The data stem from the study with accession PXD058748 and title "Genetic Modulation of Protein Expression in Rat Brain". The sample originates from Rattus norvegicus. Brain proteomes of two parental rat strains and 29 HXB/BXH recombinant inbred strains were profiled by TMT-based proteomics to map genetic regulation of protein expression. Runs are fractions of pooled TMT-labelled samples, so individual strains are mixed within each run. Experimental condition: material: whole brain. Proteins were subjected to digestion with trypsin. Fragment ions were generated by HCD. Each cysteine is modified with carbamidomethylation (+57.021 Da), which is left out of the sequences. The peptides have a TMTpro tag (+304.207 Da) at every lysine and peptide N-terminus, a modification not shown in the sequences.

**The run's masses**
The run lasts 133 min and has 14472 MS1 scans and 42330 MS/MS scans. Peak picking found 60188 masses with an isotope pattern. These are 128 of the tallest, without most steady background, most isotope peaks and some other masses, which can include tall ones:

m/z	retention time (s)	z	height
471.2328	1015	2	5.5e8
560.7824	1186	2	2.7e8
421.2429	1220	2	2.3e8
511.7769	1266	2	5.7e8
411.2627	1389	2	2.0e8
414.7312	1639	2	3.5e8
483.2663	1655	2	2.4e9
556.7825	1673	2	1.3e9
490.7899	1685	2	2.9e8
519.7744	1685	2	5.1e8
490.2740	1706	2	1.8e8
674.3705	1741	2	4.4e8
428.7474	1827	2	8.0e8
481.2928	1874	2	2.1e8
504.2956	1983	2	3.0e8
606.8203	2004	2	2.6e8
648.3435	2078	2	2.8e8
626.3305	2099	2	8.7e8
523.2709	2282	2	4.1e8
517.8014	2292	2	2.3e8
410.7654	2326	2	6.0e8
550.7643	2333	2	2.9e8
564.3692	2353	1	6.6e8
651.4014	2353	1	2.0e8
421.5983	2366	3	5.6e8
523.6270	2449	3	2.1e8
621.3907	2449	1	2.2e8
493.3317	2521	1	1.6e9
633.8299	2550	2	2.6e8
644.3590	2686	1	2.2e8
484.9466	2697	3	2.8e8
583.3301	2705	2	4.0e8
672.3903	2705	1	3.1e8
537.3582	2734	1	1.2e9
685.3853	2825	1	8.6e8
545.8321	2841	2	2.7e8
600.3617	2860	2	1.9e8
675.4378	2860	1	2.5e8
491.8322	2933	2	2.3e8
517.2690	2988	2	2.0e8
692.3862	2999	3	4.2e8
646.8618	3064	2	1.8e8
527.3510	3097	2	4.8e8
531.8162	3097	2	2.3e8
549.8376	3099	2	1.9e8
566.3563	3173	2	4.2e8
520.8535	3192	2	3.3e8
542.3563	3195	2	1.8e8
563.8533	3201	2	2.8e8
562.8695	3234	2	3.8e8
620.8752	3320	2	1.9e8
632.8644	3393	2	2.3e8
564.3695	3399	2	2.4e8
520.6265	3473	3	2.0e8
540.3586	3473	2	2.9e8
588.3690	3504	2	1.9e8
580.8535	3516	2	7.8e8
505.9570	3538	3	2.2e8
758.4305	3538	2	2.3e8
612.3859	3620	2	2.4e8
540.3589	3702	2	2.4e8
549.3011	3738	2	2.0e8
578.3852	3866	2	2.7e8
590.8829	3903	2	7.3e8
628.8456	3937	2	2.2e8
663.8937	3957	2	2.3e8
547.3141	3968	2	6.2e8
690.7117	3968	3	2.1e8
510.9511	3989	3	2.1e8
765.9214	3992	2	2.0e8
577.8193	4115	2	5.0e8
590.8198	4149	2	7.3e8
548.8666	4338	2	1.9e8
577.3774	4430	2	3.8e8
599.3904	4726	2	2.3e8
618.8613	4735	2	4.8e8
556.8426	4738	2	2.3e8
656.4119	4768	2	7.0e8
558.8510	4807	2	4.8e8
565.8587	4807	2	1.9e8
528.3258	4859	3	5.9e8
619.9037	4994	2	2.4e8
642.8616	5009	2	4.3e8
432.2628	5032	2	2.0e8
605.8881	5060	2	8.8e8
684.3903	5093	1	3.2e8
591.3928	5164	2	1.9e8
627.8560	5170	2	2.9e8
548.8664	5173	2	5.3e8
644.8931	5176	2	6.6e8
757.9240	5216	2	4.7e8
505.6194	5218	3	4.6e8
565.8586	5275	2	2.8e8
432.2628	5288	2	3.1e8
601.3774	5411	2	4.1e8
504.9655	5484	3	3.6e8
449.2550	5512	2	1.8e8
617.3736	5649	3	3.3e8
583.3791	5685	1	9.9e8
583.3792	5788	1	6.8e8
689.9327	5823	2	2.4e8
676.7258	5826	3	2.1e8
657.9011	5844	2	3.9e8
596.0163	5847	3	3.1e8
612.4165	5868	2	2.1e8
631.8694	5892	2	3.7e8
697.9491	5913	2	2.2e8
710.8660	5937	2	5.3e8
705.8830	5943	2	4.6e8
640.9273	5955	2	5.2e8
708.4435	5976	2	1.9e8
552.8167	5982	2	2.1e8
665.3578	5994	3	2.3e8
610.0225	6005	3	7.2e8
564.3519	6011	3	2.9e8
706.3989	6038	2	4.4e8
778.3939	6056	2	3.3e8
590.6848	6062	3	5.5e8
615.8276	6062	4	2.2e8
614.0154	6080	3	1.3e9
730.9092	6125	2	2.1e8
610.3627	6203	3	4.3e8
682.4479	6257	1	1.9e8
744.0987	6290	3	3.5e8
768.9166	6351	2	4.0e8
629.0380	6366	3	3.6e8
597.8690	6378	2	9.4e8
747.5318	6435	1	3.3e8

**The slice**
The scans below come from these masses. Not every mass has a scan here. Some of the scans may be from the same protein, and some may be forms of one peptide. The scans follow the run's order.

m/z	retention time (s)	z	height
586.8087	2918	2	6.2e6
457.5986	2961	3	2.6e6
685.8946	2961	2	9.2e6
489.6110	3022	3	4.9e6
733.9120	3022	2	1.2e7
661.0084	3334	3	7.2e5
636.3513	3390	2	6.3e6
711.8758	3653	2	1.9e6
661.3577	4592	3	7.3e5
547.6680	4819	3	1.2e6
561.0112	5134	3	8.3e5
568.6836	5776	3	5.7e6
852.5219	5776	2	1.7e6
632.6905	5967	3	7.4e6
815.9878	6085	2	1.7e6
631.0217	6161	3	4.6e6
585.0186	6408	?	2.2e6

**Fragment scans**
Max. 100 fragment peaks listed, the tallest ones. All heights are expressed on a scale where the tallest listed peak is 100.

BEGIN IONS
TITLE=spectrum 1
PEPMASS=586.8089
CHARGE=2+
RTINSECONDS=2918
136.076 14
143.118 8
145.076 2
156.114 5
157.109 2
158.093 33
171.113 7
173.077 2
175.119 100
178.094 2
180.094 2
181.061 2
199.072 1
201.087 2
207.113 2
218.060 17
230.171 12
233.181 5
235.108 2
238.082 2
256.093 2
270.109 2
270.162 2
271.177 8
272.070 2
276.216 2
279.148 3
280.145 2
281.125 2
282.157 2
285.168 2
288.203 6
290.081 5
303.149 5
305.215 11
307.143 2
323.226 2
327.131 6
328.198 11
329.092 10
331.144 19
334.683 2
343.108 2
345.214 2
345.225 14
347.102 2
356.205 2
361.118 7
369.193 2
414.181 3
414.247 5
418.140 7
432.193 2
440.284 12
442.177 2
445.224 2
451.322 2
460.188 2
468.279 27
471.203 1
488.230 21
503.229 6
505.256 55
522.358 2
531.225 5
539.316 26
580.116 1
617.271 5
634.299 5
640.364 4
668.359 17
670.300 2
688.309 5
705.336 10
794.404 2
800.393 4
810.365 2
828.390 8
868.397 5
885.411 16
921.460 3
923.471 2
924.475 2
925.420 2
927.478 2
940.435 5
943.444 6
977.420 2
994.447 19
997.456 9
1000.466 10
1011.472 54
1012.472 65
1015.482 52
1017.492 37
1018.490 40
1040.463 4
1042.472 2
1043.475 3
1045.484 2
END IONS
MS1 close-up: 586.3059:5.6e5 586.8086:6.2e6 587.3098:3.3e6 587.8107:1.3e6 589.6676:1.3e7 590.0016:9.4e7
Peak annotations:
- 175.119: y1+
- 288.203: y2+
- 345.225: y3+
- 505.256: y4+
- 634.299: y5+
- 705.336: y6+
- 468.279: b1+
- 539.316: b2+
- 668.359: b3+
- 828.390: b4+
- 885.411: b5+
- 157.109: y1-H2O+
- 158.093: y1-NH3+
- 271.177: y2-NH3+
- 328.198: y3-NH3+
- 488.230: y4-NH3+
- 617.271: y5-NH3+
- 688.309: y6-NH3+
- 440.284: a1+
- 640.364: a3+
- 800.393: a4+
- 143.118: int(GL-CO)
- 171.113: int(GL)
- 201.087: int(AE)
- 218.060: int(CG)
- 272.070: int(EC-H2O)
- 290.081: int(EC)
- 329.092: int(ECG-H2O)
- 331.144: int(CGL)
- 343.108: int(AEC-H2O)
- 347.102: int(ECG)
- 361.118: int(AEC)
- 418.140: int(AECG)
- 460.188: int(ECGL)
- 136.076: imm. Y
- 305.215: whole tag
Best hit: YAECGLR
Confidence in the match: 99%

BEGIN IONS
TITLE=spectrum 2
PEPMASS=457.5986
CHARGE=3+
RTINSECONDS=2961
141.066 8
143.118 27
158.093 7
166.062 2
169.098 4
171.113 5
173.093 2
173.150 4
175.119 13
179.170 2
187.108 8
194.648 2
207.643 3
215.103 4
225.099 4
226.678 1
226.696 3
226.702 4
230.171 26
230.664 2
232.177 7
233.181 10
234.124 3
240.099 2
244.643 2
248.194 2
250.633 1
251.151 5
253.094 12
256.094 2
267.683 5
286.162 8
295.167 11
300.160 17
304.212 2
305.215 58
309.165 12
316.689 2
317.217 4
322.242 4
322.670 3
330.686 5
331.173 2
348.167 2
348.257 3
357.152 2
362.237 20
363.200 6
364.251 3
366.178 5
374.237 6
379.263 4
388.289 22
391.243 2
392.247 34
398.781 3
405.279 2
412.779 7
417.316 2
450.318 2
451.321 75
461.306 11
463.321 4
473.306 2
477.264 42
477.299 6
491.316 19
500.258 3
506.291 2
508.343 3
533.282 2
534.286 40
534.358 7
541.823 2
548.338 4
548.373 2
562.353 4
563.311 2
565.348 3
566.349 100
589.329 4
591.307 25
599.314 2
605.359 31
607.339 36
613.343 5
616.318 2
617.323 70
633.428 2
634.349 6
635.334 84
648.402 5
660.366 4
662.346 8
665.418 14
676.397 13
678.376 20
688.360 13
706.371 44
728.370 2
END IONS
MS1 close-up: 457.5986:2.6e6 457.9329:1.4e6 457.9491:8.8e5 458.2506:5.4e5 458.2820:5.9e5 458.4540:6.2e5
Peak annotations:
- 451.321: y1+
- 566.349: y2+
- 665.418: y3+
- 362.237: b1+
- 477.264: b2+
- 534.286: b3+
- 635.334: b4+
- 706.371: b5+
- 548.338: y2-H2O+
- 617.323: b4-H2O+
- 688.360: b5-H2O+
- 506.291: a3+
- 607.339: a4+
- 678.376: a5+
- 143.118: int(AV-CO)
- 171.113: int(AV)
- 173.093: int(TA)
- 187.108: int(VD-CO)
- 215.103: int(VD)
- 305.215: whole tag
Best hit: GDGTAVDK
Confidence in the match: 99%

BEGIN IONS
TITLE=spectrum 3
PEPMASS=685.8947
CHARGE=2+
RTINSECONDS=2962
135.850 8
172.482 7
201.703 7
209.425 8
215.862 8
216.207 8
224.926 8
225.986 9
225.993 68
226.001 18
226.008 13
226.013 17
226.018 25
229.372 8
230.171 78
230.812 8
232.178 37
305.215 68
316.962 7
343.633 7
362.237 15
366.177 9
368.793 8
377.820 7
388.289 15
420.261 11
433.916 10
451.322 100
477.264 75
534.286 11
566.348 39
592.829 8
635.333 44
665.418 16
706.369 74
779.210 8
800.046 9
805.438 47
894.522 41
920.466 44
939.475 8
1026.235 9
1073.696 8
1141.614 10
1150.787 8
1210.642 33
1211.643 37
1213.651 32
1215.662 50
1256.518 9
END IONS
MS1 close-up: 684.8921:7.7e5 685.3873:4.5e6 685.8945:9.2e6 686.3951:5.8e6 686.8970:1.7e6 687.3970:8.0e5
The same neutral mass as scan 2, at another charge and at about the same time. Recurring here: that scan's b1+, b2+, b3+, b4+, b5+, y1+, y2+ and y3+.
Peak annotations:
- 451.322: y1+
- 566.348: y2+
- 665.418: y3+
- 894.522: y6+
- 362.237: b1+
- 477.264: b2+
- 534.286: b3+
- 635.333: b4+
- 706.369: b5+
- 805.438: b6+
- 920.466: b7+
- 305.215: whole tag
Best hit: GDGTAVDK
Confidence in the match: 99%

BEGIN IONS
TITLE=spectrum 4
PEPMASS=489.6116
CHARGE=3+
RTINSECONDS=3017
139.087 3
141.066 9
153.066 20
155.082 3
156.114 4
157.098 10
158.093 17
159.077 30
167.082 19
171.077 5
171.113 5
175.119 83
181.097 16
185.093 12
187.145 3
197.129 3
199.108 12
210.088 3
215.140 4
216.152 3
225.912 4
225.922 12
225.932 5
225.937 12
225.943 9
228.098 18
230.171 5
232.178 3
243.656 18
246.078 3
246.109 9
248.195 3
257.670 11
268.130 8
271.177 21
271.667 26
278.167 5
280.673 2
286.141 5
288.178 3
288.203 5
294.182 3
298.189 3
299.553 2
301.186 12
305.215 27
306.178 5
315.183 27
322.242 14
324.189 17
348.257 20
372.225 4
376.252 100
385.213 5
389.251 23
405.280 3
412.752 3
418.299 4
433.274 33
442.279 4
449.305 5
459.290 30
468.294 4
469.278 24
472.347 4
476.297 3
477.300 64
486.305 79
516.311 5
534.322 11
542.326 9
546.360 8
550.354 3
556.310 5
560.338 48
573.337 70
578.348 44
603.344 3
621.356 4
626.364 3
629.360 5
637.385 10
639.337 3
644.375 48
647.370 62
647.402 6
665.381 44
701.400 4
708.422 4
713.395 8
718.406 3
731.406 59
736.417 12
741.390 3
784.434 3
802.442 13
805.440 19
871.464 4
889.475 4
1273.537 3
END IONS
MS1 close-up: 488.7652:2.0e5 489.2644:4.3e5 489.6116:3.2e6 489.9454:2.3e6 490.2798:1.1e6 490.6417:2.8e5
Peak annotations:
- 175.119: y1+
- 288.203: y2+
- 389.251: y3+
- 486.305: y4+
- 243.656: y4++
- 573.337: y5+
- 644.375: y6+
- 731.406: y7+
- 802.442: y8+
- 889.475: y9+
- 376.252: b1+
- 477.300: b2+
- 578.348: b3+
- 665.381: b4+
- 736.417: b5+
- 158.093: y1-NH3+
- 271.177: y2-NH3+
- 372.225: y3-NH3+
- 468.294: y4-H2O+
- 469.278: y4-NH3+
- 556.310: y5-NH3+
- 278.167: y5-H2O++
- 626.364: y6-H2O+
- 713.395: y7-H2O+
- 784.434: y8-H2O+
- 871.464: y9-H2O+
- 459.290: b2-H2O+
- 560.338: b3-H2O+
- 647.370: b4-H2O+
- 718.406: b5-H2O+
- 805.440: b6-H2O+
- 348.257: a1+
- 449.305: a2+
- 550.354: a3+
- 637.385: a4+
- 708.422: a5+
- 141.066: int(SA-H2O)
- 157.098: int(SP-CO)
- 159.077: int(SA)
- 167.082: int(SP-H2O)
- 171.113: int(PT-CO)
- 181.097: int(PT-H2O)
- 185.093: int(SP)
- 187.145: int(TL-CO)
- 197.129: int(TL-H2O)
- 199.108: int(PT)
- 215.140: int(TL)
- 228.098: int(SAS-H2O)
- 246.109: int(SAS)
- 268.130: int(SPT-H2O)
- 286.141: int(SPT)
- 305.215: whole tag
Best hit: ATTSASASPTLR
Confidence in the match: 99%

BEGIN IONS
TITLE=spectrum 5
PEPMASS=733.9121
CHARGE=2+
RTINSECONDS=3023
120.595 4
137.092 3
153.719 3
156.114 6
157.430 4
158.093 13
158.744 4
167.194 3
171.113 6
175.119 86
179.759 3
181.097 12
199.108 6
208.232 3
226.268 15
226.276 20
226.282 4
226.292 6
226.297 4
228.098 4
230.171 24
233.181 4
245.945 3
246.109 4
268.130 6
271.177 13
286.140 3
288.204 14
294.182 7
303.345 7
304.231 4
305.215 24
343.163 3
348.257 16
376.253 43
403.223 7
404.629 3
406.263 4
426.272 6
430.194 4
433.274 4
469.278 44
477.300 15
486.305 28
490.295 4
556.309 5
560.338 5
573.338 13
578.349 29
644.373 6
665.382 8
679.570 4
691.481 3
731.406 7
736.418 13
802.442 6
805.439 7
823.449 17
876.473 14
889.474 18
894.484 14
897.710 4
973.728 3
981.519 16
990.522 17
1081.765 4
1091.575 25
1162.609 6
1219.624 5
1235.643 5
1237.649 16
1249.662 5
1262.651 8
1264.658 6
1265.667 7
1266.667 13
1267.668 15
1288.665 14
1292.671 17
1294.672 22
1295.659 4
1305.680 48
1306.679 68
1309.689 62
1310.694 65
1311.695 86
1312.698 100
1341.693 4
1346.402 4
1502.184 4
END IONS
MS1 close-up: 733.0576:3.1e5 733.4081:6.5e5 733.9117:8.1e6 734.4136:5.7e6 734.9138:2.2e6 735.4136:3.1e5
Same neutral mass as scan 4, at another charge and at about the same time. Shared peaks include scan 4's y1+, y2+, y4+, y5+, y6+, y7+, y8+ and y9+.
Peak annotations:
- 175.119: y1+
- 288.204: y2+
- 486.305: y4+
- 573.338: y5+
- 644.373: y6+
- 731.406: y7+
- 802.442: y8+
- 889.474: y9+
- 990.522: y10+
- 1091.575: y11+
- 376.253: b1+
- 477.300: b2+
- 578.349: b3+
- 665.382: b4+
- 736.418: b5+
- 823.449: b6+
- 894.484: b7+
- 981.519: b8+
- 158.093: y1-NH3+
- 271.177: y2-NH3+
- 469.278: y4-NH3+
- 556.309: y5-NH3+
- 560.338: b3-H2O+
- 805.439: b6-H2O+
- 876.473: b7-H2O+
- 348.257: a1+
- 228.098: int(SAS-H2O)
- 246.109: int(SAS)
- 268.130: int(SPT-H2O)
- 286.140: int(SPT)
- 343.163: int(SASP)
- 305.215: whole tag
Best hit: ATTSASASPTLR
Confidence in the match: 99%

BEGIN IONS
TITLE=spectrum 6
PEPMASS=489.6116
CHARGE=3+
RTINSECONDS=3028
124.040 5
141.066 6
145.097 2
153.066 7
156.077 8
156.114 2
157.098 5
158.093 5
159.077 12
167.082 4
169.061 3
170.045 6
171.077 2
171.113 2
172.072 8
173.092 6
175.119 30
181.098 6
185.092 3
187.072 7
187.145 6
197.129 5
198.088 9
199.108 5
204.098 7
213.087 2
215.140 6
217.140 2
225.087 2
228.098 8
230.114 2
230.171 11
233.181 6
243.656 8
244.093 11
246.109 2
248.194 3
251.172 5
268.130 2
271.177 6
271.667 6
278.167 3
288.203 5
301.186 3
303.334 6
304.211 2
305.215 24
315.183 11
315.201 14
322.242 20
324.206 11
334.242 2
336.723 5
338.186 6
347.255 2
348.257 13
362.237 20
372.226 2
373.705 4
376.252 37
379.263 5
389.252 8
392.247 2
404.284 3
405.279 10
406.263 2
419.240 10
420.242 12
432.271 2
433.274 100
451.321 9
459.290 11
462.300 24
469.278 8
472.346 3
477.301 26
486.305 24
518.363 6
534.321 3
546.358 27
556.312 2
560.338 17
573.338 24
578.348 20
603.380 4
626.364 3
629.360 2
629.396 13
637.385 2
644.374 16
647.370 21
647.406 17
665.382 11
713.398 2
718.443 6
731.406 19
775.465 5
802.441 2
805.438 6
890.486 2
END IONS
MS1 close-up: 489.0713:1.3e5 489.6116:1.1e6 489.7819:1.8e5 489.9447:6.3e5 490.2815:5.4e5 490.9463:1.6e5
The same precursor as scan 4 and at about the same time. Shared peaks include that scan's y2+, y3+, y4+, y4++, y5+, y6+, y7+ and y8+.
Peak annotations:
- 175.119: y1+
- 288.203: y2+
- 389.252: y3+
- 486.305: y4+
- 243.656: y4++
- 573.338: y5+
- 644.374: y6+
- 731.406: y7+
- 802.441: y8+
- 376.252: b1+
- 477.301: b2+
- 578.348: b3+
- 665.382: b4+
- 158.093: y1-NH3+
- 271.177: y2-NH3+
- 372.226: y3-NH3+
- 469.278: y4-NH3+
- 556.312: y5-NH3+
- 278.167: y5-H2O++
- 626.364: y6-H2O+
- 713.398: y7-H2O+
- 459.290: b2-H2O+
- 560.338: b3-H2O+
- 647.370: b4-H2O+
- 805.438: b6-H2O+
- 348.257: a1+
- 637.385: a4+
- 228.098: int(SAS-H2O)
- 230.114: int(ASA)
- 246.109: int(SAS)
- 305.215: whole tag
Best hit: ATTSASASPTLR
Confidence in the match: 99%

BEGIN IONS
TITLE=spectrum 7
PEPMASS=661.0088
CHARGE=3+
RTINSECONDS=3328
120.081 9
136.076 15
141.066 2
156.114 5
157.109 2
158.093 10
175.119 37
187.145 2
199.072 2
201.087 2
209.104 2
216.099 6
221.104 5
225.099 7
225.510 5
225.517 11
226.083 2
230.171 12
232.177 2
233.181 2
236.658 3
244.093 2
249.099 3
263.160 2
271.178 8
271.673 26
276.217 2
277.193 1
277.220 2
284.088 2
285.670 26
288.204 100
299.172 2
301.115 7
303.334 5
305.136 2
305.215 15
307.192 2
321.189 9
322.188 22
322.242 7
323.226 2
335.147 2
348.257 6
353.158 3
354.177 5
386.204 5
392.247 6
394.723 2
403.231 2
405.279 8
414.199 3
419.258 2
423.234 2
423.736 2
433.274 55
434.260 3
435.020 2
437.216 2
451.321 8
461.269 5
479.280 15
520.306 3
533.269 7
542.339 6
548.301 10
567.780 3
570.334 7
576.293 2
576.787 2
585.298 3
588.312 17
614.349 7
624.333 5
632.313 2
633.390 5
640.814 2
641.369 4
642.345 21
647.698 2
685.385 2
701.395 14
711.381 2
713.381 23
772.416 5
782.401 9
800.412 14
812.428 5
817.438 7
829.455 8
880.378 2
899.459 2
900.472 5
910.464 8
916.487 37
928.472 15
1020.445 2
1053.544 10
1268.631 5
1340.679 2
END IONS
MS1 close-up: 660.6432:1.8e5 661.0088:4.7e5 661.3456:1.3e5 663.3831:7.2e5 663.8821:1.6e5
Peak annotations:
- 175.119: y1+
- 288.204: y2+
- 403.231: y3+
- 588.312: y5+
- 701.395: y6+
- 829.455: y7+
- 916.487: y8+
- 1053.544: y9+
- 1268.631: y11+
- 392.247: b1+
- 479.280: b2+
- 642.345: b3+
- 713.381: b4+
- 800.412: b5+
- 928.472: b6+
- 533.269: b7++
- 576.787: b8++
- 640.814: b9++
- 157.109: y1-H2O+
- 158.093: y1-NH3+
- 271.178: y2-NH3+
- 386.204: y3-NH3+
- 812.428: y7-NH3+
- 899.459: y8-NH3+
- 461.269: b2-H2O+
- 624.333: b3-H2O+
- 782.401: b5-H2O+
- 910.464: b6-H2O+
- 567.780: b8-H2O++
- 614.349: a3+
- 685.385: a4+
- 772.416: a5+
- 900.472: a6+
- 216.099: int(SQ)
- 225.099: int(HS)
- 244.093: int(QD)
- 299.172: int(QLG)
- 301.115: int(GQD)
- 335.147: int(SQH-H2O)
- 353.158: int(SQH)
- 414.199: int(LGQD)
- 136.076: imm. Y
- 305.215: whole tag
Best hit: SSYASQHSQLGQDLR
Confidence in the match: 99%

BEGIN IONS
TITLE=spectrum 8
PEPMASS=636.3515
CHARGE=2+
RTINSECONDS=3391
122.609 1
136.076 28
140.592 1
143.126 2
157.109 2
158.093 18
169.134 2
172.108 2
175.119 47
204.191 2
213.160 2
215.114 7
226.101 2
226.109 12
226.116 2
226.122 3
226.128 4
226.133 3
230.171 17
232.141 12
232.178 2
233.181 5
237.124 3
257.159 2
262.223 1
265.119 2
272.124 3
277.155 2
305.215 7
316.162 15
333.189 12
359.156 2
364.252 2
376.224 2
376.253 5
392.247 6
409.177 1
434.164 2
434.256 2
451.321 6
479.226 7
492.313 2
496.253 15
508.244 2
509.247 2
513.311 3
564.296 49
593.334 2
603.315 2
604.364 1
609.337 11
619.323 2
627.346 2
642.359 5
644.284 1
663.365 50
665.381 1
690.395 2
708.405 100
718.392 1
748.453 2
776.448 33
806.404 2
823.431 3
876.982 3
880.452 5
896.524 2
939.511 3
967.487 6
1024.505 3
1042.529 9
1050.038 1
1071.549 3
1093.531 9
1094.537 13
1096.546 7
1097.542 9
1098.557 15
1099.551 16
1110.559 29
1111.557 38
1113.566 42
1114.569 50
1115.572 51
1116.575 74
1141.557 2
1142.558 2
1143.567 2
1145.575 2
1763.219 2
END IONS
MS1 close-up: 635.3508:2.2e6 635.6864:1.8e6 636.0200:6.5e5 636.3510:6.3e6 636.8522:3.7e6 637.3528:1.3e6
Peak annotations:
- 175.119: y1+
- 232.141: y2+
- 333.189: y3+
- 496.253: y4+
- 609.337: y5+
- 708.405: y6+
- 823.431: y7+
- 880.452: y8+
- 392.247: b1+
- 564.296: b3+
- 663.365: b4+
- 776.448: b5+
- 939.511: b6+
- 157.109: y1-H2O+
- 158.093: y1-NH3+
- 215.114: y2-NH3+
- 316.162: y3-NH3+
- 479.226: y4-NH3+
- 690.395: y6-H2O+
- 806.404: y7-NH3+
- 364.252: a1+
- 748.453: a5+
- 627.346: p-H2O++
- 213.160: int(VI)
- 237.124: int(YT-CO)
- 265.119: int(YT)
- 272.124: int(GDV)
- 277.155: int(IY)
- 376.224: int(VIY)
- 136.076: imm. Y
- 305.215: whole tag
Best hit: SGDVIYTGR
Confidence in the match: 99%

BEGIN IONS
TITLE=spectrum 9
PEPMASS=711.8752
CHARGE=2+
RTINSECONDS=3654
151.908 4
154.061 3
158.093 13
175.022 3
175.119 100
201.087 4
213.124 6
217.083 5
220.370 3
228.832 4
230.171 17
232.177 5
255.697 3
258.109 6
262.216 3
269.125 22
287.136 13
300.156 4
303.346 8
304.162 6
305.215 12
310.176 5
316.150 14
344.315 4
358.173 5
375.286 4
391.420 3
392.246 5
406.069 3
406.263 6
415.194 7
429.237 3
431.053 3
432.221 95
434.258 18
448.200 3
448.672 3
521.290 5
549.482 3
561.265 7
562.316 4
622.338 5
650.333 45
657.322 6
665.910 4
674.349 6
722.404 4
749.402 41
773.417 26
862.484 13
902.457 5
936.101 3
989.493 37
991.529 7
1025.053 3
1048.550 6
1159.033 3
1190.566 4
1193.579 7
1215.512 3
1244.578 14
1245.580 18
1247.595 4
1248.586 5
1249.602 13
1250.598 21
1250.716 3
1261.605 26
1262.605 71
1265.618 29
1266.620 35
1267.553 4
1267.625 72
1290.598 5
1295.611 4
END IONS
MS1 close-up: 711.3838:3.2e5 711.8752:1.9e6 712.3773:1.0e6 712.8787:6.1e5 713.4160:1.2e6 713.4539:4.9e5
Peak annotations:
- 175.119: y1+
- 304.162: y2+
- 432.221: y4+
- 561.265: y5+
- 674.349: y6+
- 773.417: y7+
- 902.457: y8+
- 989.493: y9+
- 434.258: b1+
- 521.290: b2+
- 650.333: b3+
- 749.402: b4+
- 862.484: b5+
- 991.529: b6+
- 1048.550: b7+
- 158.093: y1-NH3+
- 287.136: y2-NH3+
- 358.173: y3-NH3+
- 415.194: y4-NH3+
- 657.322: y6-NH3+
- 406.263: a1+
- 622.338: a3+
- 201.087: int(AE)
- 217.083: int(SE)
- 258.109: int(EGA)
- 300.156: int(LEG)
- 316.150: int(SEV)
- 429.237: int(SEVL)
- 305.215: whole tag
Best hit: ESEVLEGAER
Confidence in the match: 99%

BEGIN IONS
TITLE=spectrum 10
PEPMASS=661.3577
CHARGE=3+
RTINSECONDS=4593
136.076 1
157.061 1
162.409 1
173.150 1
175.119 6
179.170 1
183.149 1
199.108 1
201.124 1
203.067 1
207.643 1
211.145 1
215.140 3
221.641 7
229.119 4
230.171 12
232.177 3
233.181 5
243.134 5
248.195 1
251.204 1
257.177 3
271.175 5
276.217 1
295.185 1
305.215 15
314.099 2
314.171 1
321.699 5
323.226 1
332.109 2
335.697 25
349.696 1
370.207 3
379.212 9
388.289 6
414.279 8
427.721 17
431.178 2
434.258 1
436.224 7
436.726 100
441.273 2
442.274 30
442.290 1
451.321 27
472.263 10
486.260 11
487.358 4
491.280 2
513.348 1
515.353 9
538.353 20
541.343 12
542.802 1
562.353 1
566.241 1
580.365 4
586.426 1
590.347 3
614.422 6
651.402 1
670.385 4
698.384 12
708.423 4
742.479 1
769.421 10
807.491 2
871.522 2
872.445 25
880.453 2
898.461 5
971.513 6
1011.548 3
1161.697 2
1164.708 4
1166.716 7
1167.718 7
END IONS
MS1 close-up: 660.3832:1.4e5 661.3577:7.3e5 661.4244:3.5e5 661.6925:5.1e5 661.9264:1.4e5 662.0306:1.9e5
Peak annotations:
- 451.321: y1+
- 538.353: y2+
- 698.384: y3+
- 349.696: y3++
- 769.421: y4+
- 898.461: y5+
- 1011.548: y6+
- 442.274: b1+
- 221.641: b1++
- 541.343: b2+
- 271.175: b2++
- 670.385: b3+
- 335.697: b3++
- 379.212: b4++
- 872.445: b5+
- 436.726: b5++
- 971.513: b6+
- 486.260: b6++
- 542.802: b7++
- 880.453: y5-H2O+
- 370.207: b4-H2O++
- 427.721: b5-H2O++
- 414.279: a1+
- 513.348: a2+
- 201.124: int(VE-CO)
- 203.067: int(SD)
- 215.140: int(LE-CO)
- 229.119: int(VE)
- 243.134: int(LE)
- 314.099: int(ESD-H2O)
- 314.171: int(LEA)
- 332.109: int(ESD)
- 431.178: int(VESD)
- 305.215: whole tag
Best hit: HVESDVLEACSK
Confidence in the match: 99%

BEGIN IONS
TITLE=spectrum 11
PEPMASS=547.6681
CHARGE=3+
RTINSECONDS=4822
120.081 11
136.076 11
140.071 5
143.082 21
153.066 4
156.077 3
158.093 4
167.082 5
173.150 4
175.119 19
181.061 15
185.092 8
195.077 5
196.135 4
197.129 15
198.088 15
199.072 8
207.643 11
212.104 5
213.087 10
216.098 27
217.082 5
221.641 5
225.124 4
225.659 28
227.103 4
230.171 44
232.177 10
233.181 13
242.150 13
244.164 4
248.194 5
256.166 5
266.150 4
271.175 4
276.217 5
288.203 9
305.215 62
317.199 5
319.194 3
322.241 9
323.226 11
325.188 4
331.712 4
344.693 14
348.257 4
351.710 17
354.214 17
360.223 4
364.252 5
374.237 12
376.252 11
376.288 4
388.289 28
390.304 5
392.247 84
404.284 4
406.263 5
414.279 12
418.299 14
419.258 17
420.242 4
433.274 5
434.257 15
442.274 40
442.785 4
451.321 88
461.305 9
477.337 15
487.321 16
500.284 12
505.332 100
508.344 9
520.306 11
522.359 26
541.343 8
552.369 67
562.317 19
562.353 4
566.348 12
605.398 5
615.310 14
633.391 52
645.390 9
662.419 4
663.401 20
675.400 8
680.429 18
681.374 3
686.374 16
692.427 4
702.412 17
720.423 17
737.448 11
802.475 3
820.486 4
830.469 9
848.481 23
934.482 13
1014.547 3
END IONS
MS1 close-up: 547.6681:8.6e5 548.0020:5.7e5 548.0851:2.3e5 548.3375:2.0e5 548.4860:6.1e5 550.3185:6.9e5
Peak annotations:
- 451.321: y1+
- 552.369: y2+
- 680.429: y3+
- 392.247: b1+
- 505.332: b2+
- 633.391: b3+
- 720.423: b4+
- 848.481: b5+
- 662.419: y3-H2O+
- 663.401: y3-NH3+
- 331.712: y3-H2O++
- 487.321: b2-H2O+
- 702.412: b4-H2O+
- 830.469: b5-H2O+
- 364.252: a1+
- 477.337: a2+
- 605.398: a3+
- 692.427: a4+
- 820.486: a5+
- 305.215: whole tag
Best hit: SLQSQLQTK
Confidence in the match: 99%

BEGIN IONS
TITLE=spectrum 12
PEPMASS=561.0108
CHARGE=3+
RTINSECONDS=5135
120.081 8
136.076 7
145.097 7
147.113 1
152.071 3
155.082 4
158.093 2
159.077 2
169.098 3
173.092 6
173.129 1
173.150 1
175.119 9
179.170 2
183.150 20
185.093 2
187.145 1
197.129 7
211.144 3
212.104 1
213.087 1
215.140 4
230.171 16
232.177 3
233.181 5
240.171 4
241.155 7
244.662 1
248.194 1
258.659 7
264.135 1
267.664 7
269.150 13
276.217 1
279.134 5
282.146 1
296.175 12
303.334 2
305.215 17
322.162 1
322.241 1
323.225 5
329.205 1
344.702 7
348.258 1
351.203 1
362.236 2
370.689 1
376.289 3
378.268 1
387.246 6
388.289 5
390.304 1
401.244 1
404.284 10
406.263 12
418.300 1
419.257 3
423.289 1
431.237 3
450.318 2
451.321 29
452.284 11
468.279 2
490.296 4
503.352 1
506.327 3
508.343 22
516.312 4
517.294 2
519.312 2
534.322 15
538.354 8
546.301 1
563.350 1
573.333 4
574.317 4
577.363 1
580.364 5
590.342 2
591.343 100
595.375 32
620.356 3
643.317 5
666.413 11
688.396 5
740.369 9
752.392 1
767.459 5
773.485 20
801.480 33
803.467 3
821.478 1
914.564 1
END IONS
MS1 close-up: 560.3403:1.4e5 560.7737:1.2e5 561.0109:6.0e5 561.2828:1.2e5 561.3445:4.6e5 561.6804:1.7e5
Peak annotations:
- 451.321: y1+
- 508.343: y2+
- 595.375: y3+
- 666.413: y4+
- 767.459: y5+
- 406.263: b1+
- 534.322: b2+
- 591.343: b3+
- 688.396: b4+
- 801.480: b5+
- 914.564: b6+
- 577.363: y3-H2O+
- 516.312: b2-H2O+
- 517.294: b2-NH3+
- 573.333: b3-H2O+
- 574.317: b3-NH3+
- 378.268: a1+
- 506.327: a2+
- 563.350: a3+
- 773.485: a5+
- 145.097: int(TA-CO)
- 155.082: int(GP)
- 159.077: int(AS)
- 173.092: int(TA)
- 183.150: int(PI-CO)
- 187.145: int(LT-CO)
- 197.129: int(LT-H2O)
- 211.144: int(PI)
- 215.140: int(LT)
- 305.215: whole tag
Best hit: TQGPILTASGK
Confidence in the match: 99%

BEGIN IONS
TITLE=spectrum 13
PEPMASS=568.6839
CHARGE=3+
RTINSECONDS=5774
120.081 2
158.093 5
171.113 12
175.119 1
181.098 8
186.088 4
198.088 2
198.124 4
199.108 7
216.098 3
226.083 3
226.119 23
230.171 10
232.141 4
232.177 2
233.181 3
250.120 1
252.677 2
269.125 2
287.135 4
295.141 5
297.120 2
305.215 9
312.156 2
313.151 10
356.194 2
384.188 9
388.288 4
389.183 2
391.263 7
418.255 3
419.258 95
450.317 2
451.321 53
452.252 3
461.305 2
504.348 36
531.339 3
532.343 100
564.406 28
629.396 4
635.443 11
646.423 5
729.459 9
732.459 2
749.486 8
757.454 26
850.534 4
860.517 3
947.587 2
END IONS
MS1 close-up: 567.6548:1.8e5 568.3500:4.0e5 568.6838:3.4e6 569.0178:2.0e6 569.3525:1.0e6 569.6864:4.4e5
Peak annotations:
- 451.321: y1+
- 564.406: y2+
- 635.443: y3+
- 749.486: y4+
- 850.534: y5+
- 947.587: y6+
- 419.258: b1+
- 532.343: b2+
- 629.396: b3+
- 757.454: b4+
- 732.459: y4-NH3+
- 391.263: a1+
- 504.348: a2+
- 729.459: a4+
- 158.093: int(NA-CO)
- 171.113: int(PT-CO)
- 181.098: int(PT-H2O)
- 186.088: int(NA)
- 198.088: int(TN-H2O)
- 198.124: int(PQ-CO)
- 199.108: int(PT)
- 216.098: int(TN)
- 226.119: int(PQ)
- 269.125: int(TNA-H2O)
- 287.135: int(TNA)
- 295.141: int(PTN-H2O)
- 313.151: int(PTN)
- 384.188: int(PTNA)
- 305.215: whole tag
Best hit: NIPQPTNALK
Confidence in the match: 99%

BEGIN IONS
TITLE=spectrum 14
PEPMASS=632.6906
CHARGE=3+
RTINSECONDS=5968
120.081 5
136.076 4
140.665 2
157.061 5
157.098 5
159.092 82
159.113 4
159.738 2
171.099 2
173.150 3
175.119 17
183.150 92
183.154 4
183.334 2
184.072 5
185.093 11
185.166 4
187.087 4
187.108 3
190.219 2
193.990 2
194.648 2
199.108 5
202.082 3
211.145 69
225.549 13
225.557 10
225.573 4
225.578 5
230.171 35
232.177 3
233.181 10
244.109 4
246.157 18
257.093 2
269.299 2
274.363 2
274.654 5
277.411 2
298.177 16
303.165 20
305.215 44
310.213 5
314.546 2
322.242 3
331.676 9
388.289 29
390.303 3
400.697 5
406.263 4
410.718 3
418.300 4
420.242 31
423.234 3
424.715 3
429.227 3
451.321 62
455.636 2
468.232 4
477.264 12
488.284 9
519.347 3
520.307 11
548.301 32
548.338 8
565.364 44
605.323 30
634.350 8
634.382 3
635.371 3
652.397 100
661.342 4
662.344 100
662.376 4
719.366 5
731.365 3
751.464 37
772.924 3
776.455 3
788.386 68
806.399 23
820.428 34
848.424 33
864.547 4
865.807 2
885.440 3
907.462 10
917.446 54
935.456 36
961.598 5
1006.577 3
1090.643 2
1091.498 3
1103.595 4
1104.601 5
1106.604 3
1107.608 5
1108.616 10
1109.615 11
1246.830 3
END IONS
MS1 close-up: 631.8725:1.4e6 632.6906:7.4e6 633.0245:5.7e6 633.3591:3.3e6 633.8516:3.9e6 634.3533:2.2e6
Peak annotations:
- 451.321: y1+
- 565.364: y2+
- 652.397: y3+
- 751.464: y4+
- 864.547: y5+
- 961.598: y6+
- 420.242: b1+
- 477.264: b2+
- 548.301: b3+
- 605.323: b4+
- 662.344: b5+
- 848.424: b6+
- 935.456: b7+
- 548.338: y2-NH3+
- 634.382: y3-H2O+
- 635.371: y3-NH3+
- 917.446: b7-H2O+
- 520.307: a3+
- 634.350: a5+
- 820.428: a6+
- 907.462: a7+
- 157.098: int(SP-CO)
- 159.113: int(VS-CO)
- 183.150: int(PL-CO)
- 184.072: int(SN-H2O)
- 185.093: int(SP)
- 187.108: int(VS)
- 202.082: int(SN)
- 211.145: int(PL)
- 244.109: int(GW)
- 298.177: int(SPL)
- 310.213: int(PLV)
- 159.092: imm. W
- 305.215: whole tag
Best hit: DGAGGWSPLVSNK
Confidence in the match: 99%

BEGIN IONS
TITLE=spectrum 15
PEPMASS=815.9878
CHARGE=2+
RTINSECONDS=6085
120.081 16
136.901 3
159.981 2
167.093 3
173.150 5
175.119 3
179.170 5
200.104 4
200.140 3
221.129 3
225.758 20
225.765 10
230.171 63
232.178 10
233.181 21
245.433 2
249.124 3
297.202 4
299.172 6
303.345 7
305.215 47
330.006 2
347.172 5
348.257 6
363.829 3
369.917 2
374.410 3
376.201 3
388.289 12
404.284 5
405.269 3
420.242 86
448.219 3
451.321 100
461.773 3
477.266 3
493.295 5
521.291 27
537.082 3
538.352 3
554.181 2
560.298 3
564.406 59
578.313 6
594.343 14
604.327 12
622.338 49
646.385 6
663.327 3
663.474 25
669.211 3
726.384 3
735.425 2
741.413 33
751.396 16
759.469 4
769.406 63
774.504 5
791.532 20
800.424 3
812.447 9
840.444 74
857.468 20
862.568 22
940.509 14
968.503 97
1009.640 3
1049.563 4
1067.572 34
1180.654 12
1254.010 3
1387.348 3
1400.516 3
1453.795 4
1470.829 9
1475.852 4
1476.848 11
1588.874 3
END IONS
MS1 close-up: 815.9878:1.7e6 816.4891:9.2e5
Peak annotations:
- 451.321: y1+
- 564.406: y2+
- 663.474: y3+
- 791.532: y4+
- 862.568: y5+
- 1009.640: y6+
- 420.242: b1+
- 521.291: b2+
- 622.338: b3+
- 769.406: b4+
- 840.444: b5+
- 968.503: b6+
- 1067.572: b7+
- 1180.654: b8+
- 774.504: y4-NH3+
- 604.327: b3-H2O+
- 751.396: b4-H2O+
- 1049.563: b7-H2O+
- 493.295: a2+
- 594.343: a3+
- 741.413: a4+
- 812.447: a5+
- 940.509: a6+
- 200.104: int(AQ)
- 221.129: int(TF-CO)
- 249.124: int(TF)
- 299.172: int(AQV)
- 347.172: int(FAQ)
- 448.219: int(TFAQ)
- 120.081: imm. F
- 305.215: whole tag
Best hit: DTTFAQVLK
Confidence in the match: 99%

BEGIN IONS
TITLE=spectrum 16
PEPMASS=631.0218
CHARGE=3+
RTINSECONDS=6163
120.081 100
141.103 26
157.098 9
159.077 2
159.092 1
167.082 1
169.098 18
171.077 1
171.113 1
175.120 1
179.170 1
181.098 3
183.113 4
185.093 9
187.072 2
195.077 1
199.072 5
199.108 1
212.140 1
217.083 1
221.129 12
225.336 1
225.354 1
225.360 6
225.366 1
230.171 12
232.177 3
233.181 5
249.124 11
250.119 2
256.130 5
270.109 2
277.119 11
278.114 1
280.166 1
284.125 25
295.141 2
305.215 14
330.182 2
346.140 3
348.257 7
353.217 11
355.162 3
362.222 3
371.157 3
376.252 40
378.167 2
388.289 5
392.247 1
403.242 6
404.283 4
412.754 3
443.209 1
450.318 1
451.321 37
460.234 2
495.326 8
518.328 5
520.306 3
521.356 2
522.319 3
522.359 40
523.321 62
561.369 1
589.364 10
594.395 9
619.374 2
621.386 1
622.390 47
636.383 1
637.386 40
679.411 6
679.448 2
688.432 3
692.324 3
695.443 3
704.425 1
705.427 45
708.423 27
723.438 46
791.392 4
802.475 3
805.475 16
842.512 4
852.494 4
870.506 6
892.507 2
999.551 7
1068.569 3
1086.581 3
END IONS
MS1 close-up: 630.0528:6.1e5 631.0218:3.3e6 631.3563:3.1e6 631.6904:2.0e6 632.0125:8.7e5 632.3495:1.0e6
Peak annotations:
- 451.321: y1+
- 522.359: y2+
- 637.386: y3+
- 708.423: y4+
- 999.551: y6+
- 1086.581: y7+
- 805.475: b5+
- 403.242: b5++
- 892.507: b6+
- 619.374: y3-H2O+
- 1068.569: y7-H2O+
- 305.215: whole tag
Best hit: RSVSASYQADAK
Confidence in the match: 90%

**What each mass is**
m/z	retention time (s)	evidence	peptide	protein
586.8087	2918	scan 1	YAECGLR	Gpx4
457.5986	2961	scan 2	GDGTAVDK	Etl4
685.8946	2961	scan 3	GDGTAVDK	Etl4
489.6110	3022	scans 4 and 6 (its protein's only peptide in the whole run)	ATTSASASPTLR	Dnajc6 (rests on one peptide)
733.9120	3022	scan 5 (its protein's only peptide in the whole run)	ATTSASASPTLR	Dnajc6 (rests on one peptide)
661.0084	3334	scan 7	SSYASQHSQLGQDLR	Pkp4
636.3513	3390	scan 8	SGDVIYTGR	Etl4
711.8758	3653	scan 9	ESEVLEGAER	Golgb1
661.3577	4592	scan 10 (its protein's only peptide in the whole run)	HVESDVLEACSK	Stag1 (rests on one peptide)
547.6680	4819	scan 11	SLQSQLQTK	Golgb1
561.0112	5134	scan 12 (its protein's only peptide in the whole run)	TQGPILTASGK	Strbp (rests on one peptide)
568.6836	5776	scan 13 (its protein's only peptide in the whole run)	NIPQPTNALK	Daam1 (rests on one peptide)
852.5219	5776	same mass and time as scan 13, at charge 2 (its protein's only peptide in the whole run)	NIPQPTNALK	Daam1 (rests on one peptide)
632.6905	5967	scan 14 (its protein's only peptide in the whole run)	DGAGGWSPLVSNK	Cntnap4 (rests on one peptide)
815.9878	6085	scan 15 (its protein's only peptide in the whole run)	DTTFAQVLK	Cnot9 (rests on one peptide)
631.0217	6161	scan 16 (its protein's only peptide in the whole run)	RSVSASYQADAK	Lbr (rests on one peptide)
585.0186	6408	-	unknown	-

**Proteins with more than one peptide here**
- Scans 2, 3 and 8: 2 peptides of Enhancer trap locus 4 (Etl4, A0A8I6GEH8). These scans cover residues 1071-1078 and 1122-1130 of its 1992 residues.
- Scans 9 and 11: 2 peptides of Golgin B1 (Golgb1, G3V6A8). These scans cover residues 827-845 of its 3228 residues.